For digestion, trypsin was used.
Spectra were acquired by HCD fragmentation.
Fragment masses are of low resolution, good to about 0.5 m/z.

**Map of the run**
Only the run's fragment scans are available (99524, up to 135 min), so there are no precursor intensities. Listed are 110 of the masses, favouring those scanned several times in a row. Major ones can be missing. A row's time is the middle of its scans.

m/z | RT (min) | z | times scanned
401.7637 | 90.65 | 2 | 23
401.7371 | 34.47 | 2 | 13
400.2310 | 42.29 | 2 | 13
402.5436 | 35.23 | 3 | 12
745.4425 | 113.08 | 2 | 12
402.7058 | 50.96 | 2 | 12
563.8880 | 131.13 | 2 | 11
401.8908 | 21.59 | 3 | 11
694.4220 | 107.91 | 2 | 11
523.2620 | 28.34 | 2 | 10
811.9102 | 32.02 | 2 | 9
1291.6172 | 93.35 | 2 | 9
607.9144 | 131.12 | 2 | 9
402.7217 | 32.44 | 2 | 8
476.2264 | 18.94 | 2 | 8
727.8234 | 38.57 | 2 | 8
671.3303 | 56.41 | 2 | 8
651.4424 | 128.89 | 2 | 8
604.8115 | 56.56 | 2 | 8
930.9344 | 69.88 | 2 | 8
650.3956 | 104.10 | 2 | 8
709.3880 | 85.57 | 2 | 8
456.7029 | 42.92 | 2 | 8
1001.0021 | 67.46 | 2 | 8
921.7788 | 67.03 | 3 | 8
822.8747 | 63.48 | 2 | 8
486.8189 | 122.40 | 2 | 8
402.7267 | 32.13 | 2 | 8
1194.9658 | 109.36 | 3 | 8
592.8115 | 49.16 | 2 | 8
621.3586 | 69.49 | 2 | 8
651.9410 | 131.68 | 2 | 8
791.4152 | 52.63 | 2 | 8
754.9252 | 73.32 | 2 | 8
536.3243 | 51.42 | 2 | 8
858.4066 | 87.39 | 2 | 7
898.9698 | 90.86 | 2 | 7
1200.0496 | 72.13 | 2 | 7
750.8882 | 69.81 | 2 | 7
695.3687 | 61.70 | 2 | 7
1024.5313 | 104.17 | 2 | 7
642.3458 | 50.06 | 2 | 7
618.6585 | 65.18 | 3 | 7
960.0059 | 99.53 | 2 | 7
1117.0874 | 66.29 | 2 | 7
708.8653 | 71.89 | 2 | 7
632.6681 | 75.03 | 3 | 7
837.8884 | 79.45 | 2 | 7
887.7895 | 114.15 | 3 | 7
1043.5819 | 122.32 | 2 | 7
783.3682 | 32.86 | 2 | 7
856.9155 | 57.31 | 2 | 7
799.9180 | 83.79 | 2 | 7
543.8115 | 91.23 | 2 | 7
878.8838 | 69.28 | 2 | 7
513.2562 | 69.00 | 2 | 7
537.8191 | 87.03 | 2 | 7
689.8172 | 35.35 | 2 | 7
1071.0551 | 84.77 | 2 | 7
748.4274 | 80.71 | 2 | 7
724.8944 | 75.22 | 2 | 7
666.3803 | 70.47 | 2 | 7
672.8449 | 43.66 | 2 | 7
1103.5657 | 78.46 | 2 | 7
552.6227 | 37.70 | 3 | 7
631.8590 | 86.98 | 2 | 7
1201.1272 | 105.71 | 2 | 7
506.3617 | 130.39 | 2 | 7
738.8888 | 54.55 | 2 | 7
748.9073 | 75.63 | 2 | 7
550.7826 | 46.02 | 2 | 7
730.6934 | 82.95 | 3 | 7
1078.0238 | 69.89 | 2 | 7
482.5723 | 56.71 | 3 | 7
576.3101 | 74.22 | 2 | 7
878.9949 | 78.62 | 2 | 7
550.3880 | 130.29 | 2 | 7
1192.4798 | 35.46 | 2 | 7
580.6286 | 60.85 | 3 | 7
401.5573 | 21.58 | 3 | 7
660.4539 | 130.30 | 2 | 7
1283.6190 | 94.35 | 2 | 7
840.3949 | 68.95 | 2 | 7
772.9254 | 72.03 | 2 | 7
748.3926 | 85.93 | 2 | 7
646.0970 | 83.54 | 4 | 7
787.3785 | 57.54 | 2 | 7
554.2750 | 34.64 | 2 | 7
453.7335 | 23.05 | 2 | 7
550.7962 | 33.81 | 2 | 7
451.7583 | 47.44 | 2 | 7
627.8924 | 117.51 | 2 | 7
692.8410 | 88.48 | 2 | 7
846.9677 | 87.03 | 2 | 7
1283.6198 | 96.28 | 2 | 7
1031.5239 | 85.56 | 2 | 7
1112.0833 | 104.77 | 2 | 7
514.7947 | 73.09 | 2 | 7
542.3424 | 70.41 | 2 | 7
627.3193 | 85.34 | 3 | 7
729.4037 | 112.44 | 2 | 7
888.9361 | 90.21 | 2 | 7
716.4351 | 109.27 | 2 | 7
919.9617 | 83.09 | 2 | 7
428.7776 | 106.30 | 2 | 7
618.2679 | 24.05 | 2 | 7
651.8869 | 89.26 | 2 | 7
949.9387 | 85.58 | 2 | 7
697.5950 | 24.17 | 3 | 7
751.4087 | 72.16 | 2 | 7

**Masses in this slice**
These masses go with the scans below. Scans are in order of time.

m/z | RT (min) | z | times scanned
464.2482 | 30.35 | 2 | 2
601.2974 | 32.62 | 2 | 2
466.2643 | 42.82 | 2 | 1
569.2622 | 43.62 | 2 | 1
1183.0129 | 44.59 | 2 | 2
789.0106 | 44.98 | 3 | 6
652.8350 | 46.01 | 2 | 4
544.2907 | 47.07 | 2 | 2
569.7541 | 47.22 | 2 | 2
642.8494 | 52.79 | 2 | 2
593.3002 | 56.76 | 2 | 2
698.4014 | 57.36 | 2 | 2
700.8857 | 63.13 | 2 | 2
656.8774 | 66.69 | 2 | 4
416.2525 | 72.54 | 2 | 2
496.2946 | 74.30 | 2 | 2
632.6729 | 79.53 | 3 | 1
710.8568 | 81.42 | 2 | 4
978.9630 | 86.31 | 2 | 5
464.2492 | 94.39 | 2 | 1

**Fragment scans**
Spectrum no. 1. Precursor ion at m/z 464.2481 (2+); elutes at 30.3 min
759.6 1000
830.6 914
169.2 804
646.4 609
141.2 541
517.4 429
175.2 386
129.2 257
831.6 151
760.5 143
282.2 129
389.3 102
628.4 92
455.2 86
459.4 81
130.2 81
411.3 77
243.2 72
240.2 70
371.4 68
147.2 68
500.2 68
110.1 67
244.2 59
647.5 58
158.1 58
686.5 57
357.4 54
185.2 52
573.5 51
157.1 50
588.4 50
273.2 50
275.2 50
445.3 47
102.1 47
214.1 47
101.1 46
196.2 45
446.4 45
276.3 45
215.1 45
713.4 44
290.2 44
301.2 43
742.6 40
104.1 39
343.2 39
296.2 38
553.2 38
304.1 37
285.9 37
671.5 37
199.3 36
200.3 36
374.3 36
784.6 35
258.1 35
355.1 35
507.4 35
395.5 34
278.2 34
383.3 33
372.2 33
Matched peaks: y1 +R = 175.2 | y2 +D = 290.2 | y3 +V = 389.3 | y4 +Q = 517.4 | y5 +E = 646.4 | y6 +L = 759.6 | y7 +A = 830.6 | b2 +PA = 169.2 | b3 +L = 282.2 | b4 +E = 411.3 | y2-NH3 = 273.2 | y5-H2O = 628.4 | a2 = 141.2 | a4 = 383.3 | prec-H2O++ = 455.2 | y5 13C = 647.5 | y6 13C = 760.5 | y7 13C = 831.6
Peptide: PALEQVDR - 90%

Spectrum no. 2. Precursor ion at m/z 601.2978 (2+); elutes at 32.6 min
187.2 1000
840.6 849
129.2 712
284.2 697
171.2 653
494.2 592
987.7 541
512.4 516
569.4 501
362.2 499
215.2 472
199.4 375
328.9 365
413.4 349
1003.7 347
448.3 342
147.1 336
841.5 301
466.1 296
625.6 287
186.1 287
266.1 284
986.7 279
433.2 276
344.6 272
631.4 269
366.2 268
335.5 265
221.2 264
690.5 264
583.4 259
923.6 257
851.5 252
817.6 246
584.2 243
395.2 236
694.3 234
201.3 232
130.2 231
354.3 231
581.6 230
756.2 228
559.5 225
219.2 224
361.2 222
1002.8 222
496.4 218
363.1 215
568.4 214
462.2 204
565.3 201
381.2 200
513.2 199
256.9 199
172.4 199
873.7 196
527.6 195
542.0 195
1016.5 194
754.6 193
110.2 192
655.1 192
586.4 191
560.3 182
Matched peaks: y1 +K = 147.1 | y2 +H = 284.2 | y3 +E = 413.4 | y4 +V = 512.4 | y5 +I = 625.6 | y7 +SQ = 840.6 | y8 +M[+15.9949] = 987.7 | b2 +DV = 215.2 | b3 +M[+15.9949] = 362.2 | b6 +SQI = 690.5 | y1-H2O = 129.2 | y3-H2O = 395.2 | a2 = 187.2 | imm H = 110.2 | y7 13C = 841.5
Peptide: DVM[+15.9949]SQIVEHK - 99%

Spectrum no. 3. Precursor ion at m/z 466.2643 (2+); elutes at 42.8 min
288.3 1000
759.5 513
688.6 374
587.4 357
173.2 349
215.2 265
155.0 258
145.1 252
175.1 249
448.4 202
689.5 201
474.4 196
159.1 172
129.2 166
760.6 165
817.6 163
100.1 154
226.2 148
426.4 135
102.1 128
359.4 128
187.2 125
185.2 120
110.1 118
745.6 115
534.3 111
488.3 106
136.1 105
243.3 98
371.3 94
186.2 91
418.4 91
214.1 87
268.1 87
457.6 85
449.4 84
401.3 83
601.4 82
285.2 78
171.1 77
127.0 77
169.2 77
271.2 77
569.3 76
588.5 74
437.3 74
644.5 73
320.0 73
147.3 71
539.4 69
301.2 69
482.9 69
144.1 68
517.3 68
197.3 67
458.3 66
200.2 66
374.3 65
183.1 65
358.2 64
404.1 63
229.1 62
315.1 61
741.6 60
Matched peaks: y1 +R = 175.1 | y2 +I = 288.3 | y4 +AD = 474.4 | y5 +L = 587.4 | y6 +T = 688.6 | y7 +A = 759.5 | b2 +AT = 173.2 | b5 +ATL = 458.3 | b7 +AD = 644.5 | y2-NH3 = 271.2 | y5-H2O = 569.3 | y7-H2O = 741.6 | b2-H2O = 155.0 | b3-H2O = 226.2 | a2 = 145.1 | prec-H2O++ = 457.6 | y5 13C = 588.5 | y6 13C = 689.5 | y7 13C = 760.6
Peptide: ATATLADIR - 99%

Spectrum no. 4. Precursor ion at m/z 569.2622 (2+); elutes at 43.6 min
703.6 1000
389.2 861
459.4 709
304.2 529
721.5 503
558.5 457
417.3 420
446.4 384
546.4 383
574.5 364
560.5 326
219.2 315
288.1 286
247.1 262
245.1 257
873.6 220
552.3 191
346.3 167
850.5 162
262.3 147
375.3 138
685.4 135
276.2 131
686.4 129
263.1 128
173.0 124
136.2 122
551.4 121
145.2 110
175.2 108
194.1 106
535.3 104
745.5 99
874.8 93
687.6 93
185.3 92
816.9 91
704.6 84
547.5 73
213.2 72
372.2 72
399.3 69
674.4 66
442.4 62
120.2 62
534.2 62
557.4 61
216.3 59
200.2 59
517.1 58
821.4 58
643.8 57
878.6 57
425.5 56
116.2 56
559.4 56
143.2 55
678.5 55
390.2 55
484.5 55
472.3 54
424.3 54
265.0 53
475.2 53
Matched peaks: y1 +R = 175.2 | y3 +NG = 346.3 | y4 +I = 459.4 | y5 +V = 558.5 | y6 +Y = 721.5 | y7 +E = 850.5 | b2 +DG = 173.0 | b3 +D = 288.1 | b4 +E = 417.3 | y4-NH3 = 442.4 | b4-H2O = 399.3 | a2 = 145.2 | a4 = 389.2 | a5 = 552.3 | a8 = 878.6 | prec-H2O++ = 560.5 | imm Y = 136.2 | y5 13C = 559.4
Peptide: DGDEYVINGR - 99%

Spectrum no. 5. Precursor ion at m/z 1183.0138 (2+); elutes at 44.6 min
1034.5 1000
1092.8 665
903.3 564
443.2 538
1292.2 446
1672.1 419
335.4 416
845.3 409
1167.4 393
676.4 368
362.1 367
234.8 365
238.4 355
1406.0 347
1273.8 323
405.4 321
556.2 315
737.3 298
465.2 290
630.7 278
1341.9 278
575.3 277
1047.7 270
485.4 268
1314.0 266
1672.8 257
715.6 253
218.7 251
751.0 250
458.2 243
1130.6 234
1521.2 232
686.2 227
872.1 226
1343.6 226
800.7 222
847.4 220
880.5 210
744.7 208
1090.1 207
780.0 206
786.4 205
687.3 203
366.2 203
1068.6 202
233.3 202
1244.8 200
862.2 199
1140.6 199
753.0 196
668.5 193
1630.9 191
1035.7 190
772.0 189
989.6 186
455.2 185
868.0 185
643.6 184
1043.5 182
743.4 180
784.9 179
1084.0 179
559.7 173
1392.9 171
Matched peaks: y10 = 1034.5 | y16 = 1672.1 | y21++ = 1090.1 | b4 = 405.4 | b9 = 880.5 | b6-H2O = 575.3 | b7-H2O = 676.4 | y10 13C = 1035.7
Peptide: ADFATSTGENVTHGSDSPESAER - 90%

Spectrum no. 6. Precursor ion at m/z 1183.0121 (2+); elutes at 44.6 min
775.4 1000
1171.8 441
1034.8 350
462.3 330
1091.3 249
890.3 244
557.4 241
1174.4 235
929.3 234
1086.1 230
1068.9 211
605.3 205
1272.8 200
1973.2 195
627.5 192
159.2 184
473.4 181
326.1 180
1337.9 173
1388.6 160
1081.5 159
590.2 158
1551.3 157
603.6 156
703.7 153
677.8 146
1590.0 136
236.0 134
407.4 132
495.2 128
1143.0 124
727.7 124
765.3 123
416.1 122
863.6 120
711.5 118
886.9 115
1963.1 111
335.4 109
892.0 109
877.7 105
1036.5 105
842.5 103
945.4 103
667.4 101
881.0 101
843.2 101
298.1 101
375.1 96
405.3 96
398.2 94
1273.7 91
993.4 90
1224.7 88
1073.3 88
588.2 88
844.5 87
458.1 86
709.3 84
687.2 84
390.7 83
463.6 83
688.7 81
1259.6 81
Matched peaks: y3 +AER = 375.1 | y4 +S = 462.3 | y7 +SPE = 775.4 | y8 +D = 890.3 | y10 +GS = 1034.8 | y11 +H = 1171.8 | y12 +T = 1272.8 | y17++ = 886.9 | b4 = 405.3 | b14 = 1388.6 | a2 = 159.2 | prec-H2O++ = 1174.4 | y12 13C = 1273.7
Peptide: ADFATSTGENVTHGSDSPESAER - 99%

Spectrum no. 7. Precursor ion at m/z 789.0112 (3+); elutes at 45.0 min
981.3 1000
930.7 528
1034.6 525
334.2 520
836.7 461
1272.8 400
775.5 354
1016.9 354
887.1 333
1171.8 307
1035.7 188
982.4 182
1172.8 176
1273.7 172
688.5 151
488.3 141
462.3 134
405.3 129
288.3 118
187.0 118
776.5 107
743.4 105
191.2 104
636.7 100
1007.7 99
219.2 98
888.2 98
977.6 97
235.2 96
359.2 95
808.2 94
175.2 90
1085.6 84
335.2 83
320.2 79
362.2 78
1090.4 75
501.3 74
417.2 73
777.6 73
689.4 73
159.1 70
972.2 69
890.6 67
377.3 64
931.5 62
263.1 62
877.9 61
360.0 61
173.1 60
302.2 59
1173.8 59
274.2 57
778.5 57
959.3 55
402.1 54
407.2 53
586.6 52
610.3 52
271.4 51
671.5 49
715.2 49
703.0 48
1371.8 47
Same neutral mass as scan 5, at another charge and at about the same time. The peaks in common include that scan's b4, y10 and y21++.
Matched peaks: y1 +R = 175.2 | y4 +SAE = 462.3 | y6 +PE = 688.5 | y7 +S = 775.5 | y8 +D = 890.6 | y9 +S = 977.6 | y10 +G = 1034.6 | y11 +H = 1171.8 | y11++ = 586.6 | y12 +T = 1272.8 | y12++ = 636.7 | y13 +V = 1371.8 | y14++ +N = 743.4 | y15++ +E = 808.2 | y16++ +G = 836.7 | y17++ +T = 887.1 | y18++ +S = 930.7 | y19++ +T = 981.3 | y20++ +A = 1016.9 | y21++ +F = 1090.4 | b2 +AD = 187.0 | b3 +F = 334.2 | b4 +A = 405.3 | y6-NH3 = 671.5 | y20-H2O++ = 1007.7 | b5-H2O = 488.3 | a2 = 159.1 | a4 = 377.3 | y6 13C = 689.4 | y7 13C = 776.5 | y10 13C = 1035.7 | y11 13C = 1172.8 | y12 13C = 1273.7
Peptide: ADFATSTGENVTHGSDSPESAER - 99%

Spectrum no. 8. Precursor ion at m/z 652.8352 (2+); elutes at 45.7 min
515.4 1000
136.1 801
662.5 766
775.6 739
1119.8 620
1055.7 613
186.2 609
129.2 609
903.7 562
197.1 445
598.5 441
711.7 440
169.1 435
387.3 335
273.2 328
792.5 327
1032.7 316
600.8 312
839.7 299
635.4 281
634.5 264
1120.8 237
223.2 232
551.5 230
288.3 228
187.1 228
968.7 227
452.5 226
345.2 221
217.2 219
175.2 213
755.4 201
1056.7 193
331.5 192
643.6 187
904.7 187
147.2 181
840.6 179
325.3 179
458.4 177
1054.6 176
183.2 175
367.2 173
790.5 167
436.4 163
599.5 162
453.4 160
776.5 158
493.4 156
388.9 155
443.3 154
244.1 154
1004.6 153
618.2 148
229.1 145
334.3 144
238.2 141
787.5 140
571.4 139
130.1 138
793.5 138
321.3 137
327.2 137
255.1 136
Matched peaks: y1 +R = 175.2 | y2 +L = 288.3 | y3 +V = 387.3 | y4 +A = 458.4 | y5 +G = 515.4 | y6 +M[+15.9949] = 662.5 | y7 +L = 775.6 | y8 +Q = 903.7 | y8++ = 452.5 | y9 +E = 1032.7 | y10 +S = 1119.8 | b2 +GQ = 186.2 | b3 +S = 273.2 | b7 = 790.5 | b2-NH3 = 169.1 | y7 13C = 776.5 | y8 13C = 904.7 | y10 13C = 1120.8
Peptide: GQSEQLM[+15.9949]GAVLR - 99%

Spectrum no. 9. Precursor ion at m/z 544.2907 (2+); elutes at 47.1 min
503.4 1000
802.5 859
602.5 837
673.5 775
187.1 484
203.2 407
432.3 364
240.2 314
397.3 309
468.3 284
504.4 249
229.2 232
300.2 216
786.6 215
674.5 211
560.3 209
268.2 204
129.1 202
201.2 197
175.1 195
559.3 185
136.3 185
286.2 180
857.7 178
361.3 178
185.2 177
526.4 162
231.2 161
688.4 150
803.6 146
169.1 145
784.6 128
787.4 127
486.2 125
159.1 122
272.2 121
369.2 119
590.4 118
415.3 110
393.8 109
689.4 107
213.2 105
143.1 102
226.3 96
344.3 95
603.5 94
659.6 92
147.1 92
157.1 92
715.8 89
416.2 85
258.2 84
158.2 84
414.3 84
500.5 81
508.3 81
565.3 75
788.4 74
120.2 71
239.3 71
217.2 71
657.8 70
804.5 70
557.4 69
Matched peaks: y1 +R = 175.1 | y3 +SV = 361.3 | y4 +A = 432.3 | y5 +A = 503.4 | y6 +V = 602.5 | y7 +A = 673.5 | y8 +E = 802.5 | b2 +EG = 187.1 | b3 +V = 286.2 | b4 +E = 415.3 | y3-NH3 = 344.3 | y4-H2O = 414.3 | b2-H2O = 169.1 | b3-H2O = 268.2 | b4-H2O = 397.3 | b5-H2O = 468.3 | a2 = 159.1 | a3 = 258.2 | a6 = 557.4 | y5 13C = 504.4 | y6 13C = 603.5 | y7 13C = 674.5 | y8 13C = 803.6
Peptide: EGVEAVAASVR - 99%

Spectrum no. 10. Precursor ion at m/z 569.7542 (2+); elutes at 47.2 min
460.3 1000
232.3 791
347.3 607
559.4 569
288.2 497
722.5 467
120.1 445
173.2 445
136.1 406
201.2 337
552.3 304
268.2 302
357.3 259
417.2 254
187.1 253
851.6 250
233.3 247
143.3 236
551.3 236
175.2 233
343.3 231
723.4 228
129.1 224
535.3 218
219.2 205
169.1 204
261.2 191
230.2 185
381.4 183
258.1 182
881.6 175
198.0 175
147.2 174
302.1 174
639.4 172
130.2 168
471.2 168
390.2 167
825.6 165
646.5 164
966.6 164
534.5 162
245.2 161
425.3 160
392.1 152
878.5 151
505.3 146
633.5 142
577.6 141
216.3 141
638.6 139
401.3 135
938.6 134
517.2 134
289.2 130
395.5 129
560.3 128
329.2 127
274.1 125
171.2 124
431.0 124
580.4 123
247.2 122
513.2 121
Compared with scan 4, this peptide measures about 0.98 Da heavier. Shared peaks include that scan's b2, b3, b4 and y1.
Matched peaks: y1 +R = 175.2 | y2 +G = 232.3 | y3 +N[+0.9840] = 347.3 | y4 +I = 460.3 | y5 +V = 559.4 | y6 +Y = 722.5 | y7 +E = 851.6 | y8 +D = 966.6 | b2 +DG = 173.2 | b3 +D = 288.2 | b4 +E = 417.2 | b5 +Y = 580.4 | y3-H2O = 329.2 | imm Y = 136.1 | y5 13C = 560.3 | y6 13C = 723.4
Peptide: DGDEYVIN[+0.9840]GR - 98%

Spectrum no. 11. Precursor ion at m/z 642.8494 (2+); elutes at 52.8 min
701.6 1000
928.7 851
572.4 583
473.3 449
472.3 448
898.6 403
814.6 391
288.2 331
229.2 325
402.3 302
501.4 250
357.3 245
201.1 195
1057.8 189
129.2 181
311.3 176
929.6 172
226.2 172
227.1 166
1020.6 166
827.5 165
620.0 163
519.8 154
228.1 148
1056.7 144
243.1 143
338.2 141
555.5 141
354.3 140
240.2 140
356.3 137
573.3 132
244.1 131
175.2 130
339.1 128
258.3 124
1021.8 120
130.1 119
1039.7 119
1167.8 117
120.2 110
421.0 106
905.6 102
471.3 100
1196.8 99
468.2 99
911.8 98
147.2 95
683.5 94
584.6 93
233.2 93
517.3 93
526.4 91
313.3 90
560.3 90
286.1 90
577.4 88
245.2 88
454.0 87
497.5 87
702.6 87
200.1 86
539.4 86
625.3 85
Matched peaks: y1 +R = 175.2 | y2 +L = 288.2 | y3 +N = 402.3 | y4 +V = 501.4 | y5 +A = 572.4 | y6 +E = 701.6 | y7 +L = 814.6 | y8 +N = 928.7 | y9 +Q = 1056.7 | b2 +VE = 229.2 | b3 +Q = 357.3 | b4 +N = 471.3 | y6-H2O = 683.5 | a2 = 201.1 | y5 13C = 573.3 | y6 13C = 702.6 | y8 13C = 929.6
Peptide: VEQNLEAVNLR - 99%

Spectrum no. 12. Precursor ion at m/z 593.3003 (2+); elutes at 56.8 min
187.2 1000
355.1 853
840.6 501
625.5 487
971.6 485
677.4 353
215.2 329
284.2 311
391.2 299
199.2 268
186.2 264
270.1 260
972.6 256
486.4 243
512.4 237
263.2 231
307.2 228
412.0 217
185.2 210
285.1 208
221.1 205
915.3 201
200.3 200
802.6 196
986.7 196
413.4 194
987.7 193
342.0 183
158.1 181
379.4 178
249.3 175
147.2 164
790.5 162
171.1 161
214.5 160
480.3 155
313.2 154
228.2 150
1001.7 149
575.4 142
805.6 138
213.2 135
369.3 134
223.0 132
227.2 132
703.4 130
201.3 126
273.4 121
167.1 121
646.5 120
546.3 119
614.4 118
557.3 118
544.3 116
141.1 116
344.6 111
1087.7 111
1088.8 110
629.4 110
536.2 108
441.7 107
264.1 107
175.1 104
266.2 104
Compared with scan 2, this peptide measures about 16.00 Da lighter. The peaks in common include that scan's b2, y1, y2, y3, y4, y5 and y7. Moved by the same mass: scan 2's y8 to 971.6.
Matched peaks: y1 +K = 147.2 | y2 +H = 284.2 | y3 +E = 413.4 | y4 +V = 512.4 | y5 +I = 625.5 | y7 +SQ = 840.6 | y8 +M = 971.6 | y8++ = 486.4 | b2 +DV = 215.2 | b5-NH3 = 544.3 | a2 = 187.2 | a6 = 646.5 | y8 13C = 972.6
Peptide: DVMSQIVEHK - 99%

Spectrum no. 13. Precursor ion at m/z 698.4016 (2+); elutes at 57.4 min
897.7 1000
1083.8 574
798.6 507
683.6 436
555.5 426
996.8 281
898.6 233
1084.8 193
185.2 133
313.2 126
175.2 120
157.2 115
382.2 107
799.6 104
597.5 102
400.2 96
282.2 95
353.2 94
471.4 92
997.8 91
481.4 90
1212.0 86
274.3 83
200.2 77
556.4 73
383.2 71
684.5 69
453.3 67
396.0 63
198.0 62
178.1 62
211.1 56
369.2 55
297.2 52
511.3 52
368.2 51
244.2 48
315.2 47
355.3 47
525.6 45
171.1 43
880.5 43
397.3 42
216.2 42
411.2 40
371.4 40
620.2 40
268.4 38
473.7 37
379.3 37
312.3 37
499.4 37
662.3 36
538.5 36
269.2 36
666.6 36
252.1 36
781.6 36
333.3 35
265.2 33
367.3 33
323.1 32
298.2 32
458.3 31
Matched peaks: y1 +R = 175.2 | y2 +V = 274.3 | y4 +AL = 458.3 | y5 +P = 555.5 | y6 +Q = 683.6 | y7 +D = 798.6 | y8 +V = 897.7 | y9 +V = 996.8 | y10 +S = 1083.8 | y11 +Q = 1212.0 | b2 +LA = 185.2 | b3 +Q = 313.2 | b4 +S = 400.2 | b5 +V = 499.4 | y5-NH3 = 538.5 | y6-NH3 = 666.6 | y7-NH3 = 781.6 | y8-NH3 = 880.5 | y11-H2O++ = 597.5 | b4-H2O = 382.2 | b5-H2O = 481.4 | a5 = 471.4 | a2 or y1-H2O = 157.2 | y5 13C = 556.4 | y6 13C = 684.5 | y7 13C = 799.6 | y8 13C = 898.6 | y9 13C = 997.8 | y10 13C = 1084.8
Peptide: LAQSVVDQPALVR - 99%

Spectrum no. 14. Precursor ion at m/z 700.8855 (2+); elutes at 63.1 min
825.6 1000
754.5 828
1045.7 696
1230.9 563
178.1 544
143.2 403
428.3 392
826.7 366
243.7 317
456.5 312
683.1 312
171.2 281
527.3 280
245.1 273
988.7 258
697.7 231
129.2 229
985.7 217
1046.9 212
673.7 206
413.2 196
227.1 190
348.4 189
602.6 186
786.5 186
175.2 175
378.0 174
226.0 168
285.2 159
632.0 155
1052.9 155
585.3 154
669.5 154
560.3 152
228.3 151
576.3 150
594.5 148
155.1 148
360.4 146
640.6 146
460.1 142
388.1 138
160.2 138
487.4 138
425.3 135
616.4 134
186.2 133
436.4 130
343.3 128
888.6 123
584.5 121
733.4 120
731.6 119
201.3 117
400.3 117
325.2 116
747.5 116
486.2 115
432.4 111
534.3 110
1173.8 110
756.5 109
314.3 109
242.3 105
Matched peaks: y1 +R = 175.2 | y4 +PLA = 456.5 | y5 +A = 527.3 | y6 +L = 640.6 | y7 +G = 697.7 | y8 +G = 754.5 | y8++ = 378.0 | y9 +A = 825.6 | y10 +Y = 988.7 | y11 +G = 1045.7 | y12 +Q = 1173.8 | y13 +G = 1230.9 | b2 +AV = 171.2 | b5 +GQG = 413.2 | b6 +Y = 576.3 | a2 = 143.2 | y9 13C = 826.7 | y11 13C = 1046.9
Peptide: AVGQGYAGGLAPLAR - 98%

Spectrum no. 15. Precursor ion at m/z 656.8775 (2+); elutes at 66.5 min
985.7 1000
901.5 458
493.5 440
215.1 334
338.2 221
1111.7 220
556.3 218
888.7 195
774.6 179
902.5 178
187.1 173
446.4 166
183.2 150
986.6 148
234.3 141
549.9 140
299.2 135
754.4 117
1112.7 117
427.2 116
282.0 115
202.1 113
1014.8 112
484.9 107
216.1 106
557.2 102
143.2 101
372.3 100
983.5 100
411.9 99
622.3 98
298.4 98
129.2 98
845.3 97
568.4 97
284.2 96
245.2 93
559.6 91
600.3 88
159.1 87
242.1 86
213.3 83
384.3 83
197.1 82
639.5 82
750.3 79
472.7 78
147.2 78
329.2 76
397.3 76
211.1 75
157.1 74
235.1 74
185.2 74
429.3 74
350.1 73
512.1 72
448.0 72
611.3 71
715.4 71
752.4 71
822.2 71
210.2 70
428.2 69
Matched peaks: y1 +K = 147.2 | y2 +S = 234.3 | y4 +VL = 446.4 | y5 +I = 559.6 | y7 +SQ = 774.6 | y8 +N = 888.7 | y9 +P = 985.7 | y9++ = 493.5 | y10++ +L = 549.9 | b2 +VD = 215.1 | b7 = 754.4 | y1-H2O = 129.2 | y3-H2O = 329.2 | y4-NH3 = 429.3 | b2-H2O = 197.1 | a2 = 187.1 | a4 = 397.3 | y9 13C = 986.6
Peptide: VDLPNSQIVLSK - 99%

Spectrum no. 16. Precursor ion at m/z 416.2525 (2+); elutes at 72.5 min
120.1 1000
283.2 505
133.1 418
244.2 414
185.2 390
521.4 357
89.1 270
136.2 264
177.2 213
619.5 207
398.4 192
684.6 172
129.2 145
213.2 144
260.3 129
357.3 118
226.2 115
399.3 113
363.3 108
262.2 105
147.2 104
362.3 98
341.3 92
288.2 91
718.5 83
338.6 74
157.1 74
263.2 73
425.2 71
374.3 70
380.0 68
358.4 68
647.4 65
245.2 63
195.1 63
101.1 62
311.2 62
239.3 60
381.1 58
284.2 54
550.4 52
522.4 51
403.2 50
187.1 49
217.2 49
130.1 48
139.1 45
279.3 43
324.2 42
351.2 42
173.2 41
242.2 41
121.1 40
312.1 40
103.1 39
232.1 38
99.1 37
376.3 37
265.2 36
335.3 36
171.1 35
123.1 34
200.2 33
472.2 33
Matched peaks: y1 +K = 147.2 | y2 +P = 244.2 | y3 +L = 357.3 | y4 +D = 472.2 | y5 +F = 619.5 | y6 +V = 718.5 | b2 +LV = 213.2 | y1-H2O = 129.2 | y2-H2O = 226.2 | b2-H2O = 195.1 | a2 = 185.2 | imm F = 120.1
Peptide: LVFDLPK - 99%

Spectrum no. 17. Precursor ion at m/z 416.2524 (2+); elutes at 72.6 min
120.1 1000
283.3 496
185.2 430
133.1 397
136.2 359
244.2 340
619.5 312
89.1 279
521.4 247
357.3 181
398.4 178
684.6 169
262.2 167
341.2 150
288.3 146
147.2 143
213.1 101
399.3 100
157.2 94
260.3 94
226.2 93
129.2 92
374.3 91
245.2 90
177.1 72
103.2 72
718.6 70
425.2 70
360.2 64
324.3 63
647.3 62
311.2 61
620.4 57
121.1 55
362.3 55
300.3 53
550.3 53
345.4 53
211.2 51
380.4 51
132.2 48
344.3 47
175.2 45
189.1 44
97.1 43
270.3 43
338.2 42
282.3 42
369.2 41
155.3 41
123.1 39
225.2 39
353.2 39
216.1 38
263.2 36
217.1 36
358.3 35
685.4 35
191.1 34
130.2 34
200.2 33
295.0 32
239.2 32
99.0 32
Same precursor as scan 16 and at about the same time. The peaks in common include scan 16's b2, y1, y2, y3 and y5.
Matched peaks: y1 +K = 147.2 | y2 +P = 244.2 | y3 +L = 357.3 | y5 +FD = 619.5 | b2 +LV = 213.1 | b3 +F = 360.2 | y1-H2O = 129.2 | y2-H2O = 226.2 | a2 = 185.2 | imm F = 120.1 | y3 13C = 358.3 | y5 13C = 620.4
Peptide: LVFDLPK - 98%

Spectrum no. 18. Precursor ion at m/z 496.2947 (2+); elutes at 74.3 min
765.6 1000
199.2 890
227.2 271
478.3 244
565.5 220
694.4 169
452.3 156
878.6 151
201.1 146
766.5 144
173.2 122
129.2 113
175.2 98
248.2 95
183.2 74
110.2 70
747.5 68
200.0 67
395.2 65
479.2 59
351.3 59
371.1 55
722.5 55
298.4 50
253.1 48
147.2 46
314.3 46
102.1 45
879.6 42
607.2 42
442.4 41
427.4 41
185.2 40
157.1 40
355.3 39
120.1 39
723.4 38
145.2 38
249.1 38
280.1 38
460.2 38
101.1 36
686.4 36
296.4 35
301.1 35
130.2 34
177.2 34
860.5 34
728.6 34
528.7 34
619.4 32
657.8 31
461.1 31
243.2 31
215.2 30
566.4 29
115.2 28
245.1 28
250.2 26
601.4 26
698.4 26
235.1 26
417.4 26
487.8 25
Matched peaks: y1 +K = 147.2 | y2 +T = 248.2 | y3 +F = 395.2 | y4 +G = 452.3 | y5 +L = 565.5 | y6 +E = 694.4 | y7 +A = 765.6 | y8 +L = 878.6 | b2 +LL = 227.2 | b3 +A = 298.4 | b4 +E = 427.4 | y1-H2O = 129.2 | y7-H2O = 747.5 | y8-H2O = 860.5 | a2 = 199.2 | imm F = 120.1 | y5 13C = 566.4 | y7 13C = 766.5 | y8 13C = 879.6
Peptide: LLAELGFTK - 99%

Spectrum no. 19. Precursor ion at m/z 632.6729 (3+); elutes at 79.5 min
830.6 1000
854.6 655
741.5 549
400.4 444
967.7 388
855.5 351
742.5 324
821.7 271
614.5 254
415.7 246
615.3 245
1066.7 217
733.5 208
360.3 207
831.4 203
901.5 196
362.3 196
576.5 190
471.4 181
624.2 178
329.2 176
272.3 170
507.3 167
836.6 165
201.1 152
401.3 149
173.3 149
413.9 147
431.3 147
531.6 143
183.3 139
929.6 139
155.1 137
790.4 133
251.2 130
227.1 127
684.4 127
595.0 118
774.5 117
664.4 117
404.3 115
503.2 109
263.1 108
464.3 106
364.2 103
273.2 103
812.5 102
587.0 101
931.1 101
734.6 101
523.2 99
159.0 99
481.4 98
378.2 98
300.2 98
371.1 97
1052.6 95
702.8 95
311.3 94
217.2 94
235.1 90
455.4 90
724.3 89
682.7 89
Matched peaks: y4 = 400.4 | y5 +A = 471.4 | y7 +FD = 733.5 | y8 +P = 830.6 | y9 +V = 929.6 | b2 +HL = 251.2 | b4 +QQ = 507.3 | b6 +SM[+15.9949] = 741.5 | b7 +I = 854.6 | b8 +L = 967.7 | b9 +V = 1066.7 | b3-NH3 = 362.3 | b5-H2O = 576.5 | b7-H2O = 836.6 | y4 13C = 401.3 | y7 13C = 734.6 | b6 13C = 742.5 | y8 13C = 831.4 | b7 13C = 855.5
Peptide: HLQQSM[+15.9949]ILVPFDAPGVK - 99%

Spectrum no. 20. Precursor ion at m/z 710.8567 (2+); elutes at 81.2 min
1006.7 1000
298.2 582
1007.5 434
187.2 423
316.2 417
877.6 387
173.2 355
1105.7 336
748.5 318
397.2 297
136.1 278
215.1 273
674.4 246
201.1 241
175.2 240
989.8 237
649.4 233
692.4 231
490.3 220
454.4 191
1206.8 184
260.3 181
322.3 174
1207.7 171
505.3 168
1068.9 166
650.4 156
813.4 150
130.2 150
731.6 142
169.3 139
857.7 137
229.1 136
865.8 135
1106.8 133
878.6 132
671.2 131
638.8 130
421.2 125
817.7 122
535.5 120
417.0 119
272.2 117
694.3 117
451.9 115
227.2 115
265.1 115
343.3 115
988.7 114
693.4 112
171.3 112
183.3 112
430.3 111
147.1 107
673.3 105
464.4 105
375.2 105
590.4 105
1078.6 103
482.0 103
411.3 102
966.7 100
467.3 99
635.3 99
Matched peaks: y1 +R = 175.2 | y2 +F = 322.3 | y3 +V = 421.2 | y4 +N = 535.5 | y5 +N = 649.4 | y6 +V = 748.5 | y7 +E = 877.6 | y8 +E = 1006.7 | y9 +V = 1105.7 | y10 +T = 1206.8 | b2 +DV = 215.1 | b3 +T = 316.2 | b6 +VEE = 673.3 | b3-H2O = 298.2 | b4-H2O = 397.2 | a2 = 187.2 | y7 13C = 878.6 | y8 13C = 1007.5 | y9 13C = 1106.8 | y10 13C = 1207.7
Peptide: DVTVEEVNNVFR - 99%

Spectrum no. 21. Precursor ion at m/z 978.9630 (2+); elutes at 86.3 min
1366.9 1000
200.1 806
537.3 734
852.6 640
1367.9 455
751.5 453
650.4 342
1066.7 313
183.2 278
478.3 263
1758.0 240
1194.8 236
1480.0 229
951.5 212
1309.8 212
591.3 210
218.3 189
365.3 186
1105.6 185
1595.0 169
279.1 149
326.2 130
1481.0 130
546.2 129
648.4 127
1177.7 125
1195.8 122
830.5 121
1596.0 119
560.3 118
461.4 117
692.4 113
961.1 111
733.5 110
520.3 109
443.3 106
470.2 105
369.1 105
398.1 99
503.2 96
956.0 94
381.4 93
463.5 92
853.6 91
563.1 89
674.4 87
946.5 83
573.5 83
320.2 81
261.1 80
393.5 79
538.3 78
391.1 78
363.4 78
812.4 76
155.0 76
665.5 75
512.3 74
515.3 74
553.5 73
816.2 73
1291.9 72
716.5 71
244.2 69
Matched peaks: y2 +AK = 218.3 | y3 +F = 365.3 | y5 +GD = 537.3 | y6 +I = 650.4 | y7 +T = 751.5 | y8 +T = 852.6 | y9 +V = 951.5 | y10 +D = 1066.7 | y11 +Q = 1194.8 | y12 +D = 1309.8 | y13 +G = 1366.9 | y14 +L = 1480.0 | y15 +D = 1595.0 | y16 +Y = 1758.0 | b2 +AQ = 200.1 | b3 +Y = 363.4 | b4 +D = 478.3 | b5 +L = 591.3 | b6 +G = 648.4 | b10 = 1105.6 | y4-NH3 = 463.5 | y5-NH3 = 520.3 | y7-H2O = 733.5 | y11-NH3 = 1177.7 | y12-H2O = 1291.9 | b2-NH3 = 183.2 | b4-NH3 = 461.4 | b5-H2O = 573.5 | y5 13C = 538.3 | y8 13C = 853.6 | y11 13C = 1195.8 | y13 13C = 1367.9 | y14 13C = 1481.0 | y15 13C = 1596.0
Peptide: AQYDLGDQDVTTIGDFAK - 99%

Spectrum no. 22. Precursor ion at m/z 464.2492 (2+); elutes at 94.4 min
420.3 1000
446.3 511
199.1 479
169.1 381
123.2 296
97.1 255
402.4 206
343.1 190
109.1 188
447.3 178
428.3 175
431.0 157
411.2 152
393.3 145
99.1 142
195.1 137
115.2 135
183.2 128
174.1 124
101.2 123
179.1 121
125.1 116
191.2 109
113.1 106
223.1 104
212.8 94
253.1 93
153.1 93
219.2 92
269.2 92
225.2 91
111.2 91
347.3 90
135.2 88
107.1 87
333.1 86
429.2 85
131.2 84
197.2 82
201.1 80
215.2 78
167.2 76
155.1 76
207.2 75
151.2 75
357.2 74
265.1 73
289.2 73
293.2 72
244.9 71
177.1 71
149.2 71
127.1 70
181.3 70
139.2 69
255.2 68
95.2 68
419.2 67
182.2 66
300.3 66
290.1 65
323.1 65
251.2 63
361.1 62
Matched peaks: y3 +GTR = 333.1 | y4 +S = 420.3 | b2 +AP = 169.1 | b4 +LE = 411.2 | b2-H2O = 151.2 | b4-H2O = 393.3
Peptide: APLEPSGTR - 85% / none of these - 15%

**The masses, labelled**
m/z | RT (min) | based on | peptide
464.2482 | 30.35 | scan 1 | PALEQVDR
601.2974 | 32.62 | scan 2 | DVM[+15.9949]SQIVEHK
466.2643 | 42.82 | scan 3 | ATATLADIR
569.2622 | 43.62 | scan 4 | DGDEYVINGR
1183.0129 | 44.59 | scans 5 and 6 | ADFATSTGENVTHGSDSPESAER
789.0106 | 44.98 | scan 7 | ADFATSTGENVTHGSDSPESAER
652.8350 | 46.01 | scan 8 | GQSEQLM[+15.9949]GAVLR
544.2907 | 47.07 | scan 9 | EGVEAVAASVR
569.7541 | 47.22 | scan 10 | DGDEYVIN[+0.9840]GR
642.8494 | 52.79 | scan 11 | VEQNLEAVNLR
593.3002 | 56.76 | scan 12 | DVMSQIVEHK
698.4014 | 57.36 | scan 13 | LAQSVVDQPALVR
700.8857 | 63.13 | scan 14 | AVGQGYAGGLAPLAR
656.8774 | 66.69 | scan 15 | VDLPNSQIVLSK
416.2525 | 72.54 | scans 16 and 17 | LVFDLPK
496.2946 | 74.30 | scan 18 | LLAELGFTK
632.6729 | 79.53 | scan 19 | HLQQSM[+15.9949]ILVPFDAPGVK
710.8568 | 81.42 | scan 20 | DVTVEEVNNVFR
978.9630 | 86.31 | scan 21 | AQYDLGDQDVTTIGDFAK
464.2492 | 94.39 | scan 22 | APLEPSGTR